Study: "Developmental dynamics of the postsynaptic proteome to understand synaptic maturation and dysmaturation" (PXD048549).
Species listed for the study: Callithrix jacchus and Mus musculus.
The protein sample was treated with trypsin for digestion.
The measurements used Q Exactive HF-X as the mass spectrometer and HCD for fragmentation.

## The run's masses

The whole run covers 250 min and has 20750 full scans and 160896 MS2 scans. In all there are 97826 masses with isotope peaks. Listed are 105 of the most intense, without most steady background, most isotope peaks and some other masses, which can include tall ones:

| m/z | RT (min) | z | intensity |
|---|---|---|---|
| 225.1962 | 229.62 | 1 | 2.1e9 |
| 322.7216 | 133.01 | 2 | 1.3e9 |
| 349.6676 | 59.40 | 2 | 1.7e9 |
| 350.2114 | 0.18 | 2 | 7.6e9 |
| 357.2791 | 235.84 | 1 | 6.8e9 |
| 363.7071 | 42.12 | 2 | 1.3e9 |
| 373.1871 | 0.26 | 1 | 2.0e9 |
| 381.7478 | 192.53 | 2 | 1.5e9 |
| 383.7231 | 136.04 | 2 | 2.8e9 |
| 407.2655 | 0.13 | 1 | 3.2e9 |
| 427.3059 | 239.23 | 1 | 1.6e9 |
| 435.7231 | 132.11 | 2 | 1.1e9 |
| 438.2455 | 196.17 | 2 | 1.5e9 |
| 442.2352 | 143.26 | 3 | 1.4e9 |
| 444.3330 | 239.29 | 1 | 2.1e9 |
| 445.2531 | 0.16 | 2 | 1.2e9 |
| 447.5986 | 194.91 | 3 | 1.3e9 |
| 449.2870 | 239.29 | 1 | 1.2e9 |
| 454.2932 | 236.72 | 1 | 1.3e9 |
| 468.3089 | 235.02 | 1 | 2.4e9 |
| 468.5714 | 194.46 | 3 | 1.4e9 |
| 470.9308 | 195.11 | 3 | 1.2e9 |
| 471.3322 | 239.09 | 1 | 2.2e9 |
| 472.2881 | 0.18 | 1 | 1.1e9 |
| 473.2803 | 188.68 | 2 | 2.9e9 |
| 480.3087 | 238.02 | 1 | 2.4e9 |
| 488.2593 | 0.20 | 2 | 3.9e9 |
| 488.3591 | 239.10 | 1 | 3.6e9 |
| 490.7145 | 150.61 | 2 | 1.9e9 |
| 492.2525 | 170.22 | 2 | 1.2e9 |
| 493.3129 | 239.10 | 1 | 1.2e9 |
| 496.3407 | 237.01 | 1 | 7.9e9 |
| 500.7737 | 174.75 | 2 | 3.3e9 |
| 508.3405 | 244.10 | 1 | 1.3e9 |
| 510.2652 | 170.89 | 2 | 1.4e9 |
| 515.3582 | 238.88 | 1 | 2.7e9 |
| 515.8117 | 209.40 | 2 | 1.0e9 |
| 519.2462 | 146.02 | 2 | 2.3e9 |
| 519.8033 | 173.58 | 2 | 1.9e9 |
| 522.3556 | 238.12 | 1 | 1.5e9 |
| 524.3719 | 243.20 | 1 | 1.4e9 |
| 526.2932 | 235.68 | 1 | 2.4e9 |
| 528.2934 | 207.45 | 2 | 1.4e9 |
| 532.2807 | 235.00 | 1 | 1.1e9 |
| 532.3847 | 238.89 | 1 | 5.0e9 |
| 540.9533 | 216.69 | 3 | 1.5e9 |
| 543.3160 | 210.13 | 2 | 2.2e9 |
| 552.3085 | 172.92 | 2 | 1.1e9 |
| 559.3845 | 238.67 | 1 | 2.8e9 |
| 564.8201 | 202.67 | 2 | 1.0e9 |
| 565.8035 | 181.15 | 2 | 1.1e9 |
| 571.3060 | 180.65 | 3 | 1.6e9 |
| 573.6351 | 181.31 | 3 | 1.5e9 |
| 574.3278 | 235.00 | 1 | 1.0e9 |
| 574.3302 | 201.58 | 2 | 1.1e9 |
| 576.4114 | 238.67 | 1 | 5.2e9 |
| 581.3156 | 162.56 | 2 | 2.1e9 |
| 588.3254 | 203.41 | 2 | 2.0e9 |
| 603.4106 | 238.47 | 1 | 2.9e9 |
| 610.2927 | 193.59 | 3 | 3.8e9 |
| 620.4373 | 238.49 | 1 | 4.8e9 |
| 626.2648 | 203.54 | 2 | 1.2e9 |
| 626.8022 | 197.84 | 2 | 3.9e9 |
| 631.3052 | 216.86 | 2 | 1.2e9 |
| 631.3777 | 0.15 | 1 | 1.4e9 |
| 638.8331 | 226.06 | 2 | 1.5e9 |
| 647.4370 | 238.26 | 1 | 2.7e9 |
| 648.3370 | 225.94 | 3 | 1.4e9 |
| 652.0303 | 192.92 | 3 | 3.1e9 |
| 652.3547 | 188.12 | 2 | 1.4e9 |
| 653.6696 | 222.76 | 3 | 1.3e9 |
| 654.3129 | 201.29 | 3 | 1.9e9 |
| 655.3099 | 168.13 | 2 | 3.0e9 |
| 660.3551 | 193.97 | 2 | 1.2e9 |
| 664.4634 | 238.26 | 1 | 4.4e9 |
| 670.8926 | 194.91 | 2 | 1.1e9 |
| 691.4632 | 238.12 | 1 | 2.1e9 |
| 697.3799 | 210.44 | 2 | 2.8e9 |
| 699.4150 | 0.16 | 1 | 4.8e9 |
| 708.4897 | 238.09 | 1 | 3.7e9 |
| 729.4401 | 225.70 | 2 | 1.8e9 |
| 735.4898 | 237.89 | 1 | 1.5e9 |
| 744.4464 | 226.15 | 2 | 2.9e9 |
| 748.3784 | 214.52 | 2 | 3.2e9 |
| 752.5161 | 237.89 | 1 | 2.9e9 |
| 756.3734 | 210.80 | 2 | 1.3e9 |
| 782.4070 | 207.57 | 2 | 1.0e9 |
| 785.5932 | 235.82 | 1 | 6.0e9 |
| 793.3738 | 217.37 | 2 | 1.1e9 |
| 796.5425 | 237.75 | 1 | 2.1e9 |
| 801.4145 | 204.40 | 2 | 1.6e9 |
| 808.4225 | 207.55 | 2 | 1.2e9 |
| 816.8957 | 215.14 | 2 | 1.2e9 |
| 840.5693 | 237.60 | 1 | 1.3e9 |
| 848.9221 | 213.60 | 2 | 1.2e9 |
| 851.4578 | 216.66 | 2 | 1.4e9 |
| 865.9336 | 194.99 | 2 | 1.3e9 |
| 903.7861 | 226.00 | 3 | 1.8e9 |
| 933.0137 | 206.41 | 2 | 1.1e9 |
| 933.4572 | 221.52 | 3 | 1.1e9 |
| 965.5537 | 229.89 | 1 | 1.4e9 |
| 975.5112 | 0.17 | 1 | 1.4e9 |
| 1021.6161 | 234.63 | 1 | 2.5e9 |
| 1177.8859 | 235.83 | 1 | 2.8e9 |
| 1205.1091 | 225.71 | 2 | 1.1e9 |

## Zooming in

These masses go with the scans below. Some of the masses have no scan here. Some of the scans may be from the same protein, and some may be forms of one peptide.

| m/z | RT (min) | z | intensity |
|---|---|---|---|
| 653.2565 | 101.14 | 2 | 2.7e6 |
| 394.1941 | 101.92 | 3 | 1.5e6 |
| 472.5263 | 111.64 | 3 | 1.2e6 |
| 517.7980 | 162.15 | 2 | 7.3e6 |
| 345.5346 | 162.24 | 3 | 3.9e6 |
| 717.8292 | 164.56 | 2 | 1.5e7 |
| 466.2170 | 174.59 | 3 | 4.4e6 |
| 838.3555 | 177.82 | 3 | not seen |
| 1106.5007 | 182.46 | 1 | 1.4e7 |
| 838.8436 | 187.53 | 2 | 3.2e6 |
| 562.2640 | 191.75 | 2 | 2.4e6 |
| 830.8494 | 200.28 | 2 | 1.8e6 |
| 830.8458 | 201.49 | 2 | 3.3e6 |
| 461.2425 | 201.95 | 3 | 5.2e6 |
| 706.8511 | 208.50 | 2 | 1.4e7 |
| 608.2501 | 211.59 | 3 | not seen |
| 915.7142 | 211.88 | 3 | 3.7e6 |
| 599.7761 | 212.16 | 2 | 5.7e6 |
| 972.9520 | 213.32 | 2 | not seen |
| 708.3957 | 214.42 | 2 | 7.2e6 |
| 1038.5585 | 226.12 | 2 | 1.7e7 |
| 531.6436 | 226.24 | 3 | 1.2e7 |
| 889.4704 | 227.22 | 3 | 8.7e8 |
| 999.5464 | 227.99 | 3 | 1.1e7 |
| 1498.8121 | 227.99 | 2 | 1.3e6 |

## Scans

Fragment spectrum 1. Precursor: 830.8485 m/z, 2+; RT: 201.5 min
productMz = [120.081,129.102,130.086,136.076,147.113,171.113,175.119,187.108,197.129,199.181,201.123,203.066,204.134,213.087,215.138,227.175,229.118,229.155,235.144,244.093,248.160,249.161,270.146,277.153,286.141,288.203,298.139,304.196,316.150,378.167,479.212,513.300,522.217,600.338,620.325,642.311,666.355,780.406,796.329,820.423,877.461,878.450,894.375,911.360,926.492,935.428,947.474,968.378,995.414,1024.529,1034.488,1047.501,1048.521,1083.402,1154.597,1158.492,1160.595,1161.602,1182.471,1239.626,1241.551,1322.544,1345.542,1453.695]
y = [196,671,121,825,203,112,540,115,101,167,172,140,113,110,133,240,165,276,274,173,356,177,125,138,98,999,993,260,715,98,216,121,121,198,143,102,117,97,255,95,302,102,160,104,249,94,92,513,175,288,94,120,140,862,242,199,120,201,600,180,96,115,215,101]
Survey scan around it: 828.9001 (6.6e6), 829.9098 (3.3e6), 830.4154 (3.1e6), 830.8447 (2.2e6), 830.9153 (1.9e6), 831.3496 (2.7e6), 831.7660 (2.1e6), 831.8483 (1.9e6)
Identified fragments:
| m/z | ion |
|---|---|
| 175.12 | y1 +R |
| 288.20 | y2 +I |
| 796.33 | y6 |
| 911.36 | y7 +D |
| 968.38 | y8 +G |
| 1083.40 | y9 +D |
| 1182.47 | y10 +V |
| 1345.54 | y11 +Y |
| 203.07 | b2 +DS |
| 316.15 | b3 +L |
| 479.21 | b4 +Y |
| 298.14 | b3-H2O |
| 201.12 | SL internal |
| 229.12 | DI internal |
| 249.16 | LY-CO internal |
| 277.15 | LY internal |
| 378.17 | YVD internal |
| 136.08 | imm Y |
Sequences that fit: {"DSLYVDGDC[Carboxymethyl]TMDIR": "99%"}

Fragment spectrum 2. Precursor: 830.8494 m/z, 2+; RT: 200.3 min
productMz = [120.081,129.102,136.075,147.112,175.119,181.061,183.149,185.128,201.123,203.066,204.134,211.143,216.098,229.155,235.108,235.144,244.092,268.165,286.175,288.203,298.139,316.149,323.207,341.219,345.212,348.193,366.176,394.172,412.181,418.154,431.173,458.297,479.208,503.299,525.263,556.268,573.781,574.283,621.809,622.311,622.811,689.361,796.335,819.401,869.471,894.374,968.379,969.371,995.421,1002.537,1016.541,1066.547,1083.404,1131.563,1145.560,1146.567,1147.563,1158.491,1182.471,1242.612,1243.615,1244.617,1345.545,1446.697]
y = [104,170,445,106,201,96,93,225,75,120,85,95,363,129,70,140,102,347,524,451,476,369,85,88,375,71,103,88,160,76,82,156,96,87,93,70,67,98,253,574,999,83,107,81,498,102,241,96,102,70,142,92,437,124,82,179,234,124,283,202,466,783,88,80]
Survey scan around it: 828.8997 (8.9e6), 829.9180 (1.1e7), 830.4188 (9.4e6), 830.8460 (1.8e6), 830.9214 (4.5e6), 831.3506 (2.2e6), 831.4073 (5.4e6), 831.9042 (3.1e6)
Same precursor as scan 1. Shared peaks include scan 1's b4, y1, y2, y6, y8, y9, y10 and y11.
Identified fragments:
| m/z | ion |
|---|---|
| 175.12 | y1 +R |
| 288.20 | y2 +I |
| 796.34 | y6 |
| 968.38 | y8 +GD |
| 1083.40 | y9 +D |
| 1182.47 | y10 +V |
| 1345.55 | y11 +Y |
| 203.07 | b2 +DS |
| 316.15 | b3 +L |
| 479.21 | b4 +Y |
| 298.14 | b3-H2O |
| 136.08 | imm Y |
Sequences that fit: {"DSLYVDGDC[Carboxymethyl]TMDIR": "99%"}

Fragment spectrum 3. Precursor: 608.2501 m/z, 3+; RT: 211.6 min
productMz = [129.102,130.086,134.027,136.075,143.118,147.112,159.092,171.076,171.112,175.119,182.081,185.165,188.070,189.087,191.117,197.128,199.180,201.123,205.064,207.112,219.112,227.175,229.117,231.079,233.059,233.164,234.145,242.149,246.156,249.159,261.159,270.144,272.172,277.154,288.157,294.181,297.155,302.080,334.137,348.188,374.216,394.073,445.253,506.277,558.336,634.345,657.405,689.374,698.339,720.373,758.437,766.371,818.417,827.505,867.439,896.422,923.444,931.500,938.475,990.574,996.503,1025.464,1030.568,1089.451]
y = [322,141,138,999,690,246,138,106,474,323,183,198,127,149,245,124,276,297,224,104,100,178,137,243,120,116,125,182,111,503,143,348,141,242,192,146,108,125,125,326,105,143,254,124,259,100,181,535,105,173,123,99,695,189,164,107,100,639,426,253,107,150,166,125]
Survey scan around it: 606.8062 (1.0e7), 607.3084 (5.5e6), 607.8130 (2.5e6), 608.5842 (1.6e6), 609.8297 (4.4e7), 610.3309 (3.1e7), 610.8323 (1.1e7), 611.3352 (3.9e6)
Identified fragments:
| m/z | ion |
|---|---|
| 175.12 | y1 +R |
| 272.17 | y2 +P |
| 698.34 | y6 |
| 1089.45 | y9 +EMM |
| 171.11 | b2 +GL |
| 242.15 | b3 +A |
| 634.35 | y6-CH4SO |
| 896.42 | y8-CH4SO |
| 1025.46 | y9-CH4SO |
| 143.12 | a2 |
Sequences that fit: {"GLAC[Carboxymethyl]C[Carboxymethyl]AVEMMHM[Oxidation]AAPR": "45%"}

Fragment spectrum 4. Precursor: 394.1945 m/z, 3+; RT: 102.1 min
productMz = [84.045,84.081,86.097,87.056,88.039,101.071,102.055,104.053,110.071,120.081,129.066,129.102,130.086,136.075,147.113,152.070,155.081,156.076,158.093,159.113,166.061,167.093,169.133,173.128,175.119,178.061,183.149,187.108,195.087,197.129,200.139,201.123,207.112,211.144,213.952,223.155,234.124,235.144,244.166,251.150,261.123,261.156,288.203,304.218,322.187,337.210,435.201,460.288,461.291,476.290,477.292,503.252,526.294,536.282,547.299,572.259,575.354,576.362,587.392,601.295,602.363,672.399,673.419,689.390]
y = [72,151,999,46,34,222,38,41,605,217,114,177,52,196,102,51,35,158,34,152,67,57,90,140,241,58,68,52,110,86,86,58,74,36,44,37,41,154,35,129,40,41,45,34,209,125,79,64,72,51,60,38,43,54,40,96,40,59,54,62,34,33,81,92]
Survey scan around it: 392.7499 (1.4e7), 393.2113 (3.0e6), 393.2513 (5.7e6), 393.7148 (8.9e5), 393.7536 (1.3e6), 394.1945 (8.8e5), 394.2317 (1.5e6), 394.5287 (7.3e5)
Identified fragments:
| m/z | ion |
|---|---|
| 175.12 | y1 +R |
| 435.20 | y3 +C[Carboxymethyl]V |
| 572.26 | y4 +H |
| 195.09 | b2 +GH |
| 158.09 | y1-NH3 |
| 167.09 | a2 |
| 86.10 | imm L/I |
| 110.07 | imm H |
| 120.08 | imm F |
Sequences that fit: {"GHFGPIHC[Carboxymethyl]VR": "90%"}

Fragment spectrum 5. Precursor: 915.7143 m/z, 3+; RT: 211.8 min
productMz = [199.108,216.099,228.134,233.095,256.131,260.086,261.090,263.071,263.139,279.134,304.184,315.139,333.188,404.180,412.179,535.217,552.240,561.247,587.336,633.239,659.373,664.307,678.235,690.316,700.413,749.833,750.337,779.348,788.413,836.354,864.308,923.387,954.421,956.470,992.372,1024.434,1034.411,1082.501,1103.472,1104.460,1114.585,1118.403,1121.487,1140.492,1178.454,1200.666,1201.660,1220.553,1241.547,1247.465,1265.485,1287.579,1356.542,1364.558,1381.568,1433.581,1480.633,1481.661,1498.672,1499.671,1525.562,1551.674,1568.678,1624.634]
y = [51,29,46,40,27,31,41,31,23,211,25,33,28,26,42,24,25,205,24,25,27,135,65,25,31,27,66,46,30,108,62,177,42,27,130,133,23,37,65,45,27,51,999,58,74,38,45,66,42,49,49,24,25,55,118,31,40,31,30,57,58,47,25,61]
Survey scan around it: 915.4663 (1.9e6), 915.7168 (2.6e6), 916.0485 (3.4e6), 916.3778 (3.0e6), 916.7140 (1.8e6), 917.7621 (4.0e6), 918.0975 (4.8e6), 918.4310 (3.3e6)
Identified fragments:
| m/z | ion |
|---|---|
| 333.19 | y3 +GTR |
| 664.31 | y6 +C[Carboxymethyl]GL |
| 836.35 | y8 +GD |
| 923.39 | y9 +S |
| 1024.43 | y10 +T |
| 1121.49 | y11 +P |
| 561.25 | y11 2+ |
| 1220.55 | y12 +V |
| 1381.57 | y13 +C[Carboxymethyl] |
| 1480.63 | y14 +V |
| 678.24 | b6 |
| 864.31 | b7 +W |
| 992.37 | b8 +Q |
| 1178.45 | b9 +W |
| 1265.49 | b10 +S |
| 1364.56 | b11 +V |
| 1525.56 | b12 +C[Carboxymethyl] |
| 1624.63 | b13 +V |
| 1103.47 | y11-H2O |
| 1104.46 | y11-NH3 |
| 552.24 | y11-H2O 2+ |
| 199.11 | b2-NH3 |
| 1247.47 | b10-H2O |
| 228.13 | GLG internal |
| 233.10 | VC[Carboxymethyl]-CO internal |
| 260.09 | SGD internal |
| 261.09 | VC[Carboxymethyl] internal |
Sequences that fit: {"KSDC[Carboxymethyl]GEWQWSVC[Carboxymethyl]VPTSGDC[Carboxymethyl]GLGTR": "99%"}

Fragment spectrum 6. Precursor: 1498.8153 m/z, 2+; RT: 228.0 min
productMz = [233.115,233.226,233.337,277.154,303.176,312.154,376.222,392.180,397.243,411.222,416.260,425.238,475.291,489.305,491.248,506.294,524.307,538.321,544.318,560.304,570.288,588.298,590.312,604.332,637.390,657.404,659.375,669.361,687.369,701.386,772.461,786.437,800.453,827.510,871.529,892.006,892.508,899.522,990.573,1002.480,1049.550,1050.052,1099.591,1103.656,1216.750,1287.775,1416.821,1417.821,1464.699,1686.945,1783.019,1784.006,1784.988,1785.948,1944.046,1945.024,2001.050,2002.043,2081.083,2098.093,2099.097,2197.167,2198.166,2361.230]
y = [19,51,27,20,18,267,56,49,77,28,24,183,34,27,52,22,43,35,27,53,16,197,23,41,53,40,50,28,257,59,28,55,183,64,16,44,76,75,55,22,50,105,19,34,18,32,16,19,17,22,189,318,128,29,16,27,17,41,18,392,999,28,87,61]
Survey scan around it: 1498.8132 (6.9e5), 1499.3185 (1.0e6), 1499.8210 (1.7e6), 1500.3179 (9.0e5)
Identified fragments:
| m/z | ion |
|---|---|
| 303.18 | y2 +QR |
| 416.26 | y3 +L |
| 544.32 | y4 +Q |
| 657.40 | y5 +L |
| 827.51 | y7 +GI |
| 990.57 | y8 +Y |
| 1103.66 | y9 +L |
| 1216.75 | y10 +L |
| 1287.78 | y11 +A |
| 1416.82 | y12 +E |
| 1783.02 | y16 |
| 892.01 | y16 2+ |
| 2001.05 | y18 +GC[Carboxymethyl] |
| 2098.09 | y19 +P |
| 1049.55 | y19 2+ |
| 2197.17 | y20 +V |
| 524.31 | b5 |
| 637.39 | b6 +I |
| 800.45 | b7 +Y |
| 899.52 | b8 +V |
| 786.44 | y14-NH3 2+ |
| 2081.08 | y19-NH3 |
| 506.29 | b5-H2O |
| 772.46 | a7 |
| 871.53 | a8 |
| 312.15 | PVD internal |
| 376.22 | IYV internal |
| 392.18 | DIY internal |
| 411.22 | VPVD internal |
| 425.24 | PVDI internal |
| 491.25 | VDIY internal |
| 588.30 | PVDIY internal |
| 687.37 | PVDIYV internal |
| 892.51 | y16 2+ M+1 |
| 1050.05 | y19 2+ M+1 |
| 1417.82 | y12 M+1 |
Sequences that fit: {"IVPVDIYVPGC[Carboxymethyl]PPTAEALLYGILQLQR": "98%"}

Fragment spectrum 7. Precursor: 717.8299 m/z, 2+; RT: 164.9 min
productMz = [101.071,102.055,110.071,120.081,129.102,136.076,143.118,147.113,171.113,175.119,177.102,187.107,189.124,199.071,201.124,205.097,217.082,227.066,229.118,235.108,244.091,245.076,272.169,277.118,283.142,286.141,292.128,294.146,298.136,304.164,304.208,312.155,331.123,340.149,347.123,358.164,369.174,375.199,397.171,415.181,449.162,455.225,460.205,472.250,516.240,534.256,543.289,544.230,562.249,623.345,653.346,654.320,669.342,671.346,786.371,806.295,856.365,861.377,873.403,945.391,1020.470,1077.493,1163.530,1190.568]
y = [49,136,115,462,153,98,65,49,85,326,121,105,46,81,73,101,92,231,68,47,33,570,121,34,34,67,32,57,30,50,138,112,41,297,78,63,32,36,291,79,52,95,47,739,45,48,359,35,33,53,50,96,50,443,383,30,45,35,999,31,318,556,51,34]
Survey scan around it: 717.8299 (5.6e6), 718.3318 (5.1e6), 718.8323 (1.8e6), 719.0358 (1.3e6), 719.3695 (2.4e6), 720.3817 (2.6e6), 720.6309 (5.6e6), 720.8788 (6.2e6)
Identified fragments:
| m/z | ion |
|---|---|
| 175.12 | y1 +R |
| 304.16 | y2 +E |
| 375.20 | y3 +A |
| 472.25 | y4 +P |
| 543.29 | y5 +A |
| 671.35 | y6 +Q |
| 786.37 | y7 +D |
| 873.40 | y8 +S |
| 1020.47 | y9 +F |
| 1077.49 | y10 +G |
| 1190.57 | y11 +L |
| 245.08 | b2 +ED |
| 415.18 | b4 +LG |
| 562.25 | b5 +F |
| 455.23 | y4-NH3 |
| 654.32 | y6-NH3 |
| 227.07 | b2-H2O |
| 340.15 | b3-H2O |
| 397.17 | b4-H2O |
| 945.39 | b9-H2O |
| 102.06 | a1 |
| 217.08 | a2 |
| 534.26 | a5 |
| 143.12 | LG-CO internal |
| 171.11 | LG internal |
| 177.10 | GF-CO internal |
| 201.12 | DL-CO internal |
| 205.10 | GF internal |
| 229.12 | DL internal |
| 235.11 | FS internal |
| 244.09 | DQ internal |
| 286.14 | DLG internal |
| 292.13 | GFS internal |
| 331.12 | SDQ internal |
| 369.17 | APAE internal |
| 101.07 | imm Q |
| 120.08 | imm F |
Sequences that fit: {"EDLGFSDQAPAER": "99%"}

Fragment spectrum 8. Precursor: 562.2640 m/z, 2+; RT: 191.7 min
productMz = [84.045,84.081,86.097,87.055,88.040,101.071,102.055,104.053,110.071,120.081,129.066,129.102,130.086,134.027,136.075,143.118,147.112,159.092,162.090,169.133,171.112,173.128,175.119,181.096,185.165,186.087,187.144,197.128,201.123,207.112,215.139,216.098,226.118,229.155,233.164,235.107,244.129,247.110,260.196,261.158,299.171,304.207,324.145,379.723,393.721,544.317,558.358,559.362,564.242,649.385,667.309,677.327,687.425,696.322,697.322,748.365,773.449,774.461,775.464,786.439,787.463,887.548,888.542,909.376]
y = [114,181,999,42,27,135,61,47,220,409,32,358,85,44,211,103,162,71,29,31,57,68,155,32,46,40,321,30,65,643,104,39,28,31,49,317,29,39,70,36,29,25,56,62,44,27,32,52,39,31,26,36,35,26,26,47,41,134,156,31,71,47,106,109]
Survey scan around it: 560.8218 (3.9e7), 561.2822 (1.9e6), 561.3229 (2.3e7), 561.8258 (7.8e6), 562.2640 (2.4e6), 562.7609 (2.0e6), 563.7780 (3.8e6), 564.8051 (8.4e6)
Identified fragments:
| m/z | ion |
|---|---|
| 175.12 | y1 +R |
| 564.24 | y4 +C[Carboxymethyl]ID |
| 677.33 | y5 +L |
| 748.37 | y6 +A |
| 909.38 | y7 +C[Carboxymethyl] |
| 215.14 | b2 +TL |
| 197.13 | b2-H2O |
| 187.14 | a2 |
| 86.10 | imm L/I |
| 88.04 | imm D |
Sequences that fit: {"TLC[Carboxymethyl]ALC[Carboxymethyl]IDR": "65%"}

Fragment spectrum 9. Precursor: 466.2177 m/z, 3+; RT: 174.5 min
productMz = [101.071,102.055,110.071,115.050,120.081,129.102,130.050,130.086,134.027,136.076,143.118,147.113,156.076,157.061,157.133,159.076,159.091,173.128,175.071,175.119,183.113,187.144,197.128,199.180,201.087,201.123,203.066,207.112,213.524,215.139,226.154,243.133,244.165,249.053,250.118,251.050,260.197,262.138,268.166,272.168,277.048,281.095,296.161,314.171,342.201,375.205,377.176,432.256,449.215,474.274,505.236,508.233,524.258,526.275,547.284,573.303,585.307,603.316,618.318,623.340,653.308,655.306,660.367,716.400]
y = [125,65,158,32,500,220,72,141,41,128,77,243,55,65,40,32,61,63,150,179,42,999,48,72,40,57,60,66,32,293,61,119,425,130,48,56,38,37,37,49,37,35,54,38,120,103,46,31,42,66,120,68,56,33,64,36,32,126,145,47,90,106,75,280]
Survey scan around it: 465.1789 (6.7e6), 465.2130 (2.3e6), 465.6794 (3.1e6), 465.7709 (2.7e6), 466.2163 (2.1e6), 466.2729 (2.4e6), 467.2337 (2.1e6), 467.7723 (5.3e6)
Identified fragments:
| m/z | ion |
|---|---|
| 147.11 | y1 +K |
| 260.20 | y2 +L |
| 623.34 | y5 +SEF |
| 524.26 | y9 2+ |
| 203.07 | b2 +DS |
| 129.10 | y1-H2O |
| 130.09 | y1-NH3 |
| 175.07 | a2 |
| 102.06 | imm E |
| 110.07 | imm H |
| 120.08 | imm F |
Sequences that fit: {"DSFSEAHSEFLK": "90%"}
Apparently also in the isolation window: TLIEVMPK, charge 2, m/z 465.77; its peaks: b2 215.14, y2 244.17, y3 375.21, y4 474.27, y5 603.32, y6 716.40

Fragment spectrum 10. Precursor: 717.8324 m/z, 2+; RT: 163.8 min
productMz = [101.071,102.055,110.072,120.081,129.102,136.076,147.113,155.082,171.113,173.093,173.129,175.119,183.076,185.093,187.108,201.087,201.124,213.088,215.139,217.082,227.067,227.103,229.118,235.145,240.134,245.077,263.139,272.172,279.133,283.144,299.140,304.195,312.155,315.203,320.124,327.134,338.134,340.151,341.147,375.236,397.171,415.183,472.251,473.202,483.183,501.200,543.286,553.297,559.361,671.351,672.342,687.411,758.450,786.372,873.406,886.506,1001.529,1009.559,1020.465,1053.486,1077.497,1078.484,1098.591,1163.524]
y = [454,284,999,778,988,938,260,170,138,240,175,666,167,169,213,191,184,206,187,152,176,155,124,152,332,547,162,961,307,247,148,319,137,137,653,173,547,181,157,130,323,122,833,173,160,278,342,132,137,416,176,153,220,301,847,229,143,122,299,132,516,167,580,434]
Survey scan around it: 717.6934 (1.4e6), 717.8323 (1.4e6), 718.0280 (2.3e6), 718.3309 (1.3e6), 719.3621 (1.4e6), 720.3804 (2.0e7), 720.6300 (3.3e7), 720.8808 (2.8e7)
Same precursor as scan 7. Recurring here: scan 7's y1, y4, y5, y6, y7, y8, y9 and y10.
Identified fragments:
| m/z | ion |
|---|---|
| 175.12 | y1 +R |
| 472.25 | y4 +PAE |
| 543.29 | y5 +A |
| 671.35 | y6 +Q |
| 786.37 | y7 +D |
| 873.41 | y8 +S |
| 1020.47 | y9 +F |
| 1077.50 | y10 +G |
| 245.08 | b2 +ED |
| 415.18 | b4 +LG |
| 227.07 | b2-H2O |
| 340.15 | b3-H2O |
| 397.17 | b4-H2O |
| 102.06 | a1 |
| 217.08 | a2 |
| 240.13 | APA internal |
| 101.07 | imm Q |
| 120.08 | imm F |
Sequences that fit: {"EDLGFSDQAPAER": "90%"}

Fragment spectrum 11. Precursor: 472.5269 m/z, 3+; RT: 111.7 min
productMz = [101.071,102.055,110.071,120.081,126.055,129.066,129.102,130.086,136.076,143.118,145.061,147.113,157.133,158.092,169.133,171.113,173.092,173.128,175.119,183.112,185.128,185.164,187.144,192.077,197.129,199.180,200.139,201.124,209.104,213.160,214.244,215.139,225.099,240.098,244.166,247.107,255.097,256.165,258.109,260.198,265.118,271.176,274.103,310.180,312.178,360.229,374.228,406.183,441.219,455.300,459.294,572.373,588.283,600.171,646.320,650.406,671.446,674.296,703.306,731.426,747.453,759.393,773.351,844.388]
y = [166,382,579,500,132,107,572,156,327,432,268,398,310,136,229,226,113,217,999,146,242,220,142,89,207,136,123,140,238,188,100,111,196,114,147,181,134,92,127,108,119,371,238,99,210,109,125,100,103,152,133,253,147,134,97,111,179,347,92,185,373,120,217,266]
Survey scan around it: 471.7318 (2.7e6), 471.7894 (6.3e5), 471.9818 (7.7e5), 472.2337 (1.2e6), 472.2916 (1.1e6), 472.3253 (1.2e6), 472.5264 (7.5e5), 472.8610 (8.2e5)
Identified fragments:
| m/z | ion |
|---|---|
| 175.12 | y1 +R |
| 312.18 | y2 +H |
| 441.22 | y3 +E |
| 588.28 | y4 +F |
| 703.31 | y5 +D |
| 209.10 | b2 +AH |
| 600.17 | b5 +C[Carboxymethyl]DD |
| 158.09 | y1-NH3 |
| 102.06 | imm E |
| 110.07 | imm H |
| 120.08 | imm F |
Sequences that fit: {"AHC[Carboxymethyl]DDLDFEHR": "99%"}

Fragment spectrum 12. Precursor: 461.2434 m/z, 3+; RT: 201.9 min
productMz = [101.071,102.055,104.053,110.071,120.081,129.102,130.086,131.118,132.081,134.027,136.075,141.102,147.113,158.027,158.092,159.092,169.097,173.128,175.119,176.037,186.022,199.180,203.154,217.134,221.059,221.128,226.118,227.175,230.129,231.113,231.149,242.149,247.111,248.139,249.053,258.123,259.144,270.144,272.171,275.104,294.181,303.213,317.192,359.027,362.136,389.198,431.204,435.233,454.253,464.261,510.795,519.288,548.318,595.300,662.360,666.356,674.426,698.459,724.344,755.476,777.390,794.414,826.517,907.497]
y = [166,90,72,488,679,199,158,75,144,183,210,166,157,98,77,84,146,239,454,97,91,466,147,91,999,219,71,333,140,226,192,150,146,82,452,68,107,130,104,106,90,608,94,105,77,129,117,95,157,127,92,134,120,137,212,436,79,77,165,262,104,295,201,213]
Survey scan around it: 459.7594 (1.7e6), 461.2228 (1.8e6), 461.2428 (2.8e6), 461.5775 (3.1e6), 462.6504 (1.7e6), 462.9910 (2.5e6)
Identified fragments:
| m/z | ion |
|---|---|
| 175.12 | y1 +R |
| 303.21 | y2 +K |
| 519.29 | y4 +TD |
| 666.36 | y5 +F |
| 794.41 | y6 +Q |
| 907.50 | y7 +L |
| 454.25 | y7 2+ |
| 510.80 | y8 2+ +L |
| 249.05 | b2 +SC[Carboxymethyl] |
| 362.14 | b3 +L |
| 158.09 | y1-NH3 |
| 777.39 | y6-NH3 |
| 389.20 | y6-NH3 2+ |
| 595.30 | b10-H2O 2+ |
| 221.06 | a2 |
| 199.18 | LL-CO internal |
| 227.18 | LL internal |
| 242.15 | LQ internal |
| 247.11 | C[Carboxymethyl]L-CO internal |
| 275.10 | C[Carboxymethyl]L internal |
| 101.07 | imm Q |
| 120.08 | imm F |
Sequences that fit: {"SC[Carboxymethyl]LLLQFTDKR": "99%"}

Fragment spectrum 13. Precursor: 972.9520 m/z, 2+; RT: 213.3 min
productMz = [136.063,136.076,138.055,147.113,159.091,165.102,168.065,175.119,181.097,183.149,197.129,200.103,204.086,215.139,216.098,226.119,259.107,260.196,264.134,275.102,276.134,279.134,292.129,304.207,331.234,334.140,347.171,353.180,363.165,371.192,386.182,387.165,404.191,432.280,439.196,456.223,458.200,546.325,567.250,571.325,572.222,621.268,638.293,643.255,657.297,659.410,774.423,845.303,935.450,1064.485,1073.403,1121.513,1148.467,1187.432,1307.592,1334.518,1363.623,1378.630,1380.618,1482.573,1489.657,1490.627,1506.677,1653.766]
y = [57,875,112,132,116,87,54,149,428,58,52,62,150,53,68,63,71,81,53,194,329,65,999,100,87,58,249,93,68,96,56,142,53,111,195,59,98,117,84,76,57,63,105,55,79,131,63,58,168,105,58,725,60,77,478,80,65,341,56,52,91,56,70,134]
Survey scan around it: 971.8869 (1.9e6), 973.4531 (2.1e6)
Identified fragments:
| m/z | ion |
|---|---|
| 147.11 | y1 +K |
| 260.20 | y2 +L |
| 331.23 | y3 +A |
| 432.28 | y4 +T |
| 546.33 | y5 +N |
| 659.41 | y6 +L |
| 935.45 | y8 +C[Carboxymethyl]D |
| 1064.49 | y9 +E |
| 1121.51 | y10 +G |
| 1307.59 | y11 +W |
| 1378.63 | y12 +A |
| 1506.68 | y13 +Q |
| 1653.77 | y14 +F |
| 292.13 | b2 +YQ |
| 439.20 | b3 +F |
| 567.25 | b4 +Q |
| 638.29 | b5 +A |
| 1489.66 | y13-NH3 |
| 275.10 | b2-NH3 |
| 621.27 | b5-NH3 |
| 264.13 | a2 |
| 200.10 | QA internal |
| 216.10 | NT internal |
| 276.13 | QF internal |
| 347.17 | FQA internal |
| 386.18 | QAW internal |
| 404.19 | QFQ internal |
| 136.08 | imm Y |
| 159.09 | imm W |
Sequences that fit: {"YQFQAWGEC[Carboxymethyl]DLNTALK": "90%"}

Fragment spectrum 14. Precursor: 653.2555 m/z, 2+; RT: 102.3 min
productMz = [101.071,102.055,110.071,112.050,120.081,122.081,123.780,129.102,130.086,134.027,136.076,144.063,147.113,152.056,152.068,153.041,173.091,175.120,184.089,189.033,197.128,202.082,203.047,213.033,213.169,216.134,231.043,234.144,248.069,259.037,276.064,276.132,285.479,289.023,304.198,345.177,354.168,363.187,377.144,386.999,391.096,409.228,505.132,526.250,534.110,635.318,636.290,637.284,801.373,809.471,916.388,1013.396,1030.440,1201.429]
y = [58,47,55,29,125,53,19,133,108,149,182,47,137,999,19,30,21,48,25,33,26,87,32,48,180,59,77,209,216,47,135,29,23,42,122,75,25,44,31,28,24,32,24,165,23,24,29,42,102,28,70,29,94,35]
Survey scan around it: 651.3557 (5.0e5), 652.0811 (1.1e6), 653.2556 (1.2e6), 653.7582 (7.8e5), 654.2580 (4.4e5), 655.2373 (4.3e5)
Identified fragments:
| m/z | ion |
|---|---|
| 147.11 | y1 +K |
| 234.14 | y2 +S |
| 363.19 | y3 +E |
| 526.25 | y4 +Y |
| 801.37 | y6 +FQ |
| 1030.44 | y8 +ND |
| 276.06 | b2 +NC[Carboxymethyl] |
| 505.13 | b4 +ND |
| 129.10 | y1-H2O |
| 130.09 | y1-NH3 |
| 216.13 | y2-H2O |
| 345.18 | y3-H2O |
| 637.28 | y5-NH3 |
| 259.04 | b2-NH3 |
| 248.07 | a2 |
| 276.13 | FQ internal |
| 377.14 | NDF internal |
| 101.07 | imm Q |
| 102.06 | imm E |
| 120.08 | imm F |
| 136.08 | imm Y |
Sequences that fit: {"NC[Carboxymethyl]NDFQYESK": "99%"}

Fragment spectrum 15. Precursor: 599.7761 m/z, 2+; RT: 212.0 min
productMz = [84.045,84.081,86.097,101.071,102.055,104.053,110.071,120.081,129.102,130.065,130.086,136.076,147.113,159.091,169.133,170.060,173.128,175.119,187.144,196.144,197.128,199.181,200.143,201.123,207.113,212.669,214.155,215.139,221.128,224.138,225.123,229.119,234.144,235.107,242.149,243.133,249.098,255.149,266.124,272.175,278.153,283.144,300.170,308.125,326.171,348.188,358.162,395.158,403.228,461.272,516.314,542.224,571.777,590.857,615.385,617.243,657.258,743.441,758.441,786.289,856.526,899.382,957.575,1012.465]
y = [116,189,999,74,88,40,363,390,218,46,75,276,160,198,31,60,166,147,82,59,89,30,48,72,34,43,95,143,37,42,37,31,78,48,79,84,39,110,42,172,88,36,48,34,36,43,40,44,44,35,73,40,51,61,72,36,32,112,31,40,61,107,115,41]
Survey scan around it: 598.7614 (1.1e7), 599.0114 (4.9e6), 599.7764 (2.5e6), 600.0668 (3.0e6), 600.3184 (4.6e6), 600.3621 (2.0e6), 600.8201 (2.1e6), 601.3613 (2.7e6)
Identified fragments:
| m/z | ion |
|---|---|
| 147.11 | y1 +K |
| 308.13 | y2 +C[Carboxymethyl] |
| 395.16 | y3 +S |
| 542.22 | y4 +F |
| 657.26 | y5 +D |
| 786.29 | y6 +E |
| 899.38 | y7 +L |
| 1012.47 | y8 +L |
| 300.17 | b2 +WL |
| 129.10 | y1-H2O |
| 130.09 | y1-NH3 |
| 272.18 | a2 |
| 358.16 | LED internal |
| 84.05 | imm E-H2O |
| 84.08 | imm K-NH3 |
| 86.10 | imm L/I |
| 102.06 | imm E |
| 120.08 | imm F |
| 159.09 | imm W |
Sequences that fit: {"WLLEDFSC[Carboxymethyl]K": "99%"}
Apparently also in the isolation window: QLTIQVLLDR, charge 2, m/z 599.86; its peaks: y1 175.12, b2 242.15, y3 403.23, y4 516.31, y5 615.39, y6 743.44, y7 856.53, y8 957.58

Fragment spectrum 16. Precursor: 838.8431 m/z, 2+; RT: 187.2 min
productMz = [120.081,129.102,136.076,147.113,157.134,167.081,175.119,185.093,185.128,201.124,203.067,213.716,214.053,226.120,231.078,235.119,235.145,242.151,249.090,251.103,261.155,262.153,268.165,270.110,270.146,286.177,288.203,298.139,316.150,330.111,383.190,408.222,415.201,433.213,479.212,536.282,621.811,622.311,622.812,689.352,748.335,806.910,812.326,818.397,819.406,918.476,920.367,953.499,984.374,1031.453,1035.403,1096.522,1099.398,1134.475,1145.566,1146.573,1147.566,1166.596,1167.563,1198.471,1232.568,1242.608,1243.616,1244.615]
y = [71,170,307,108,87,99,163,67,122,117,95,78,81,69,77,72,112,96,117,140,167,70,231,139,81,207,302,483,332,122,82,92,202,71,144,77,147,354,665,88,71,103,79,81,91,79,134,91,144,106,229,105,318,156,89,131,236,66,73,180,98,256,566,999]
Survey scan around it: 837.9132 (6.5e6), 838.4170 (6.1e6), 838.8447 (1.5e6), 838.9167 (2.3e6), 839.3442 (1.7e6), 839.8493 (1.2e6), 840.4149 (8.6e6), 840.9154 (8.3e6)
Compared with scan 2, this peptide measures about 15.99 Da heavier. Shared peaks include scan 2's b2, b3, b4, y1 and y2. Moved by the same mass: scan 2's y6 to 812.33, y8 to 984.37, y9 to 1099.40, y10 to 1198.47.
Identified fragments:
| m/z | ion |
|---|---|
| 175.12 | y1 +R |
| 288.20 | y2 +I |
| 812.33 | y6 |
| 984.37 | y8 +GD |
| 1099.40 | y9 +D |
| 1198.47 | y10 +V |
| 203.07 | b2 +DS |
| 316.15 | b3 +L |
| 479.21 | b4 +Y |
| 1035.40 | y9-CH4SO |
| 1134.48 | y10-CH4SO |
| 298.14 | b3-H2O |
| 136.08 | imm Y |
Sequences that fit: {"DSLYVDGDC[Carboxymethyl]TM[Oxidation]DIR": "99%"}
Apparently also in the isolation window: LATM[Oxidation]PPMVEGEGLASR, charge 2, m/z 837.91; its peaks: b2 185.13, b3 286.18, b4 433.21, y7 689.35, y8 818.40, y11 1145.57, y12 1242.61

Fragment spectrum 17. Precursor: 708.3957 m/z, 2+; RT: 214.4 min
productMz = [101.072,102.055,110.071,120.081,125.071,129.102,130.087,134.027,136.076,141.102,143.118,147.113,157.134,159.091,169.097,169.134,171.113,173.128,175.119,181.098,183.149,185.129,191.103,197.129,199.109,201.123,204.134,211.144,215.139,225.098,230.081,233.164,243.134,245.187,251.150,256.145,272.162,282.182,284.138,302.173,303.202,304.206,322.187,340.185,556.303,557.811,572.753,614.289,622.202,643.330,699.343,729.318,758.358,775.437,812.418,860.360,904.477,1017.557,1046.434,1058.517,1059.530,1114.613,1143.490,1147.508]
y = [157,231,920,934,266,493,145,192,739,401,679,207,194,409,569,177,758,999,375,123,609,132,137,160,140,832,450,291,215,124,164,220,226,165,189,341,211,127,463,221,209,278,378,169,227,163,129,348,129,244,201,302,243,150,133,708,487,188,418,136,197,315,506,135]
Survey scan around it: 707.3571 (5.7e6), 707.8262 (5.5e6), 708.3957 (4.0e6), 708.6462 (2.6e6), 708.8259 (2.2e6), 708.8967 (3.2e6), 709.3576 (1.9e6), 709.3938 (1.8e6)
Identified fragments:
| m/z | ion |
|---|---|
| 147.11 | y1 +K |
| 204.13 | y2 +G |
| 303.20 | y3 +V |
| 775.44 | y7 |
| 904.48 | y8 +E |
| 1017.56 | y9 +I |
| 1114.61 | y10 +P |
| 557.81 | y10 2+ |
| 201.12 | b2 +SI |
| 302.17 | b3 +T |
| 129.10 | y1-H2O |
| 130.09 | y1-NH3 |
| 173.13 | a2 |
| 340.19 | PIE internal |
| 102.06 | imm E |
Sequences that fit: {"SITPIEIDMIVGK": "99%"}

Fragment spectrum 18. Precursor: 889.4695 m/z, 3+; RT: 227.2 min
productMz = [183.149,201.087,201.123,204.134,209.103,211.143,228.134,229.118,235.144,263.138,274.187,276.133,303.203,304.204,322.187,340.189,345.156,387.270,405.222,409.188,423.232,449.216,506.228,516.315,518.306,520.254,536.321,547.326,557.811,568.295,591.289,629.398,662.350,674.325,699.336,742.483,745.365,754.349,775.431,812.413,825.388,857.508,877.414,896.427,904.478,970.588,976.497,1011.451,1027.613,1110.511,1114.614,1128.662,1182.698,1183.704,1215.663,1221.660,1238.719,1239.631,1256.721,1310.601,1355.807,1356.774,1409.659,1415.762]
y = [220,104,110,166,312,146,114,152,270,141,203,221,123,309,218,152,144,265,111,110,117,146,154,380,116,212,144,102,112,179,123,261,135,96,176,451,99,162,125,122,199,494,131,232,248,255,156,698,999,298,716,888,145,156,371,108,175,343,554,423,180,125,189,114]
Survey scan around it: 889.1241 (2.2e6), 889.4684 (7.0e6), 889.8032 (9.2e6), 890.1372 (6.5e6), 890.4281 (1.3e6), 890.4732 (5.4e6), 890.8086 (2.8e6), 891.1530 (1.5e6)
Compared with scan 17, the neutral mass is about 1250.61 Da heavier. Shared peaks include that scan's y2, y3, y7, y8, y10 and y10 2+.
Identified fragments:
| m/z | ion |
|---|---|
| 204.13 | y2 +GK |
| 303.20 | y3 +V |
| 547.33 | y5 +MI |
| 662.35 | y6 +D |
| 775.43 | y7 +I |
| 904.48 | y8 +E |
| 1114.61 | y10 +PI |
| 557.81 | y10 2+ |
| 1215.66 | y11 +T |
| 263.14 | b2 +YV |
| 449.22 | b3 +W |
| 520.25 | b4 +A |
| 591.29 | b5 +A |
| 877.41 | b9 |
| 674.33 | b6-H2O |
| 745.37 | b7-H2O |
| 235.14 | a2 |
| 340.19 | PIE internal |
| 568.30 | PIEID internal |
| 699.34 | PIEIDM internal |
Sequences that fit: {"YVWAATAGGVFQSITPIEIDMIVGK": "99%"}
Apparently also in the isolation window: AHITLGC[Carboxymethyl]AADVEAVQTGLDLLEIVR, charge 3, m/z 889.13; its peaks: b2 209.10, y2 274.19, b3 322.19, y3 387.27, b4 423.23, y4 516.32, b5 536.32, y5 629.40, y6 742.48, b7 754.35, b8 825.39, y7 857.51, b9 896.43, y8 970.59, b10 1011.45, y9 1027.61, y10 1128.66, y11 1256.72, b13 1310.60

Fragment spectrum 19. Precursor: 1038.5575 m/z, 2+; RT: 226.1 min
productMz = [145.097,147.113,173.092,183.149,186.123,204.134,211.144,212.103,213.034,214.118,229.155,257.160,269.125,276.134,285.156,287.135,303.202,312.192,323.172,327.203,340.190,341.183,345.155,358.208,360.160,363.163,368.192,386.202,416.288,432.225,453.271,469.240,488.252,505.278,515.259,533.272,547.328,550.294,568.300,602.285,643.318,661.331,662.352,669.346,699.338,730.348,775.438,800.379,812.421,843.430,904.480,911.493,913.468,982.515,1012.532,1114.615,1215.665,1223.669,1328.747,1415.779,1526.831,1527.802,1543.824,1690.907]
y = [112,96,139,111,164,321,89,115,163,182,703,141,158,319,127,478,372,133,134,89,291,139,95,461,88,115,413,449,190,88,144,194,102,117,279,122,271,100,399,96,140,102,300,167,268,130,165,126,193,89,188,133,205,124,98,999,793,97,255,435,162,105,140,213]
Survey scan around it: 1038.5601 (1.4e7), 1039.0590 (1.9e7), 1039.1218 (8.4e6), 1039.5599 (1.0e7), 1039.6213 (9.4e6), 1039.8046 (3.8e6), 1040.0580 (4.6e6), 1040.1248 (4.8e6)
Against scan 18, the neutral mass is about 590.29 Da lighter. The peaks in common include scan 18's y2, y3, y5, y6, y7, y8, y10 and y11. Shifted by that mass: that scan's b9 to 287.14 (b4 here).
Identified fragments:
| m/z | ion |
|---|---|
| 147.11 | y1 +K |
| 204.13 | y2 +G |
| 303.20 | y3 +V |
| 416.29 | y4 +I |
| 547.33 | y5 +M |
| 662.35 | y6 +D |
| 775.44 | y7 +I |
| 904.48 | y8 +E |
| 1114.62 | y10 +PI |
| 1215.67 | y11 +T |
| 1328.75 | y12 +I |
| 1415.78 | y13 +S |
| 1690.91 | y15 +FQ |
| 173.09 | b2 +TA |
| 287.14 | b4 +GG |
| 386.20 | b5 +V |
| 533.27 | b6 +F |
| 661.33 | b7 +Q |
| 186.12 | y2-H2O |
| 212.10 | b3-H2O |
| 269.13 | b4-H2O |
| 368.19 | b5-H2O |
| 515.26 | b6-H2O |
| 643.32 | b7-H2O |
| 730.35 | b8-H2O |
| 843.43 | b9-H2O |
| 145.10 | a2 |
| 358.21 | a5 |
| 505.28 | a6 |
| 183.15 | PI-CO internal |
| 211.14 | PI internal |
| 214.12 | GGV internal |
| 276.13 | FQ internal |
| 285.16 | AGGV internal |
| 312.19 | ITP internal |
| 360.16 | IDM internal |
| 432.23 | GVFQ internal |
| 453.27 | PIEI internal |
| 568.30 | PIEID internal |
| 699.34 | PIEIDM internal |
Sequences that fit: {"TAGGVFQSITPIEIDMIVGK": "99%"}

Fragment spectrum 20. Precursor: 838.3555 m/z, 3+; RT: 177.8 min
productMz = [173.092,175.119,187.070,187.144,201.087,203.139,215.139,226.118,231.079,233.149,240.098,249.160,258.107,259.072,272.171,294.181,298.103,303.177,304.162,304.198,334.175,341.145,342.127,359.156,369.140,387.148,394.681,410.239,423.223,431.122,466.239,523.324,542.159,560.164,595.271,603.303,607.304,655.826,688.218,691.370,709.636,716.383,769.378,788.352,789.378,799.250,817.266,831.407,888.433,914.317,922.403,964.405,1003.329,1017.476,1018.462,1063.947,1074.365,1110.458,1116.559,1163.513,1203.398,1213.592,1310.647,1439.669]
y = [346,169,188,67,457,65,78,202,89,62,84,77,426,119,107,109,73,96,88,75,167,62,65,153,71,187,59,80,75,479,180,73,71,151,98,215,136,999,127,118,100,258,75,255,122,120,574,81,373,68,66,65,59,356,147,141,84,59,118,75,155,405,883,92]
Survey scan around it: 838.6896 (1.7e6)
Identified fragments:
| m/z | ion |
|---|---|
| 175.12 | y1 +R |
| 303.18 | y2 +Q |
| 466.24 | y3 +Y |
| 603.30 | y4 +H |
| 716.38 | y5 +I |
| 831.41 | y6 +D |
| 888.43 | y7 +G |
| 1017.48 | y8 +E |
| 1213.59 | y10 +PV |
| 607.30 | y10 2+ |
| 1310.65 | y11 +P |
| 655.83 | y11 2+ |
| 1063.95 | y19 2+ |
| 201.09 | b2 +AE |
| 258.11 | b3 +G |
| 387.15 | b4 +E |
| 817.27 | b8 |
| 1003.33 | b10 +EG |
| 1074.37 | b11 +A |
| 1203.40 | b12 +E |
| 240.10 | b3-H2O |
| 369.14 | b4-H2O |
| 799.25 | b8-H2O |
| 173.09 | a2 |
| 359.16 | a4 |
| 187.07 | EG internal |
| 231.08 | PC[Carboxymethyl]-CO internal |
| 259.07 | PC[Carboxymethyl] internal |
| 294.18 | PPV internal |
| 423.22 | EPPV internal |
| 431.12 | PC[Carboxymethyl]GD internal |
| 560.16 | PC[Carboxymethyl]GDE internal |
| 595.27 | PPVEGD internal |
Sequences that fit: {"AEGEPC[Carboxymethyl]GDEGAEPPVEGDIHYQR": "99%"}

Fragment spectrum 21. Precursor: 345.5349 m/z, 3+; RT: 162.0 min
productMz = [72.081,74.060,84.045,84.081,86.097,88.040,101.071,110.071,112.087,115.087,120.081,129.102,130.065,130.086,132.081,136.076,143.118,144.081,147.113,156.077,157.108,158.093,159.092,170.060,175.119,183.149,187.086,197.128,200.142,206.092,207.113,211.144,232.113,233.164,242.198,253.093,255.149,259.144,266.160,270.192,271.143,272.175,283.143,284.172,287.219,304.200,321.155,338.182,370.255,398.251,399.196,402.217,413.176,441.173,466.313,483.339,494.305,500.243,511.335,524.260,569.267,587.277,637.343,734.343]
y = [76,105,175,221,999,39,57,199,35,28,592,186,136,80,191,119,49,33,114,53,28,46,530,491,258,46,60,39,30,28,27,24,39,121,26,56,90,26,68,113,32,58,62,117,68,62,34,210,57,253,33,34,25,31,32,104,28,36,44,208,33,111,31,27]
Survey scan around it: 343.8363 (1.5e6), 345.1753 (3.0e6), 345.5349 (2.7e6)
Identified fragments:
| m/z | ion |
|---|---|
| 175.12 | y1 +R |
| 338.18 | y2 +Y |
| 524.26 | y3 +W |
| 637.34 | y4 +I |
| 270.19 | b2 +RL |
| 398.25 | b3 +Q |
| 511.34 | b4 +I |
| 157.11 | y1-H2O |
| 158.09 | y1-NH3 |
| 321.16 | y2-NH3 |
| 494.31 | b4-NH3 |
| 242.20 | a2 |
| 370.26 | a3 |
| 483.34 | a4 |
| 84.05 | imm Q-NH3 |
| 86.10 | imm L/I |
| 101.07 | imm Q |
| 112.09 | imm R-NH3 |
| 136.08 | imm Y |
| 159.09 | imm W |
Sequences that fit: {"RLQIWYR": "99%"}

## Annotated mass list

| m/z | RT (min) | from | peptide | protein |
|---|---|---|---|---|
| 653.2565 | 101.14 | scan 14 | NC[Carboxymethyl]NDFQYESK | Ywhah |
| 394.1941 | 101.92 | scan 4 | GHFGPIHC[Carboxymethyl]VR | STRAP |
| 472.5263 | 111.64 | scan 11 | AHC[Carboxymethyl]DDLDFEHR | SLC32A1 |
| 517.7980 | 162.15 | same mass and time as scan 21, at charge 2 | RLQIWYR | NDUFS7 |
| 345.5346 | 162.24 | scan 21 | RLQIWYR | NDUFS7 |
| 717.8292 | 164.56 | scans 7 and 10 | EDLGFSDQAPAER | GPR37 |
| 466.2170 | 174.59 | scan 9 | DSFSEAHSEFLK | PDIA3 |
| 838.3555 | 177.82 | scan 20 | AEGEPC[Carboxymethyl]GDEGAEPPVEGDIHYQR | SLC32A1 |
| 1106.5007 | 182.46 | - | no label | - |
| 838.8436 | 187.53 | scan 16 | DSLYVDGDC[Carboxymethyl]TM[Oxidation]DIR | Profilin (A0A5F4VS89) |
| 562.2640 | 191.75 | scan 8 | TLC[Carboxymethyl]ALC[Carboxymethyl]IDR (uncertain) | GPR37, if the peptide is right |
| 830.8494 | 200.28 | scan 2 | DSLYVDGDC[Carboxymethyl]TMDIR | Profilin (A0A5F4VS89) |
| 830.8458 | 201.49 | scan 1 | DSLYVDGDC[Carboxymethyl]TMDIR | Profilin (A0A5F4VS89) |
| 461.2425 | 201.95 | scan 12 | SC[Carboxymethyl]LLLQFTDKR | Rab2a (or a close relative) |
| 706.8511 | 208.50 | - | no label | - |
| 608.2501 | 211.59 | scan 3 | GLAC[Carboxymethyl]C[Carboxymethyl]AVEMMHM[Oxidation]AAPR (only a guess) | NDUFS7, if the peptide is right |
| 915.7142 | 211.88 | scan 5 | KSDC[Carboxymethyl]GEWQWSVC[Carboxymethyl]VPTSGDC[Carboxymethyl]GLGTR | Ptn |
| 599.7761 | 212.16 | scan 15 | WLLEDFSC[Carboxymethyl]K | GPR37 |
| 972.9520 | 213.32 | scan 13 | YQFQAWGEC[Carboxymethyl]DLNTALK | Ptn |
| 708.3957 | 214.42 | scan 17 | SITPIEIDMIVGK | Profilin (A0A5F4VS89) |
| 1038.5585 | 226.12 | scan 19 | TAGGVFQSITPIEIDMIVGK | Profilin (A0A5F4VS89) |
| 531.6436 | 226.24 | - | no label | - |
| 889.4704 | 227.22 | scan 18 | YVWAATAGGVFQSITPIEIDMIVGK | Profilin (A0A5F4VS89) |
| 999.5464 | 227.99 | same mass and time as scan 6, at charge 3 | IVPVDIYVPGC[Carboxymethyl]PPTAEALLYGILQLQR | NDUFS7 |
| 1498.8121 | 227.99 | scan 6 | IVPVDIYVPGC[Carboxymethyl]PPTAEALLYGILQLQR | NDUFS7 |

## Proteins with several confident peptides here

- Scans 1, 2, 16, 17, 18 and 19: 4 peptides of Profilin (A0A5F4VS89). These scans cover residues 183-207 and 229-242 of its 293 residues.
- Scans 5 and 13: 2 peptides of Pleiotrophin (Ptn, P63089, Mus musculus). These scans cover residues 44-67 and 101-116 of its 168 residues.
- Scans 6 and 21: 2 peptides of NADH dehydrogenase [ubiquinone] iron-sulfur protein 7, mitochondrial (NDUFS7, U3DBY4). These scans cover residues 173-199 and 206-212 of its 213 residues. Scan 3 may belong here too.
- Scans 7, 10 and 15: 2 peptides of G protein-coupled receptor 37 (GPR37, U3EW35). These scans cover residues 326-334 and 405-417 of its 612 residues. Scan 8 may belong here too.
- Scans 11 and 20: 2 peptides of Vesicular inhibitory amino acid transporter (SLC32A1, U3EPF2). These scans cover residues 45-55 and 65-87 of its 525 residues.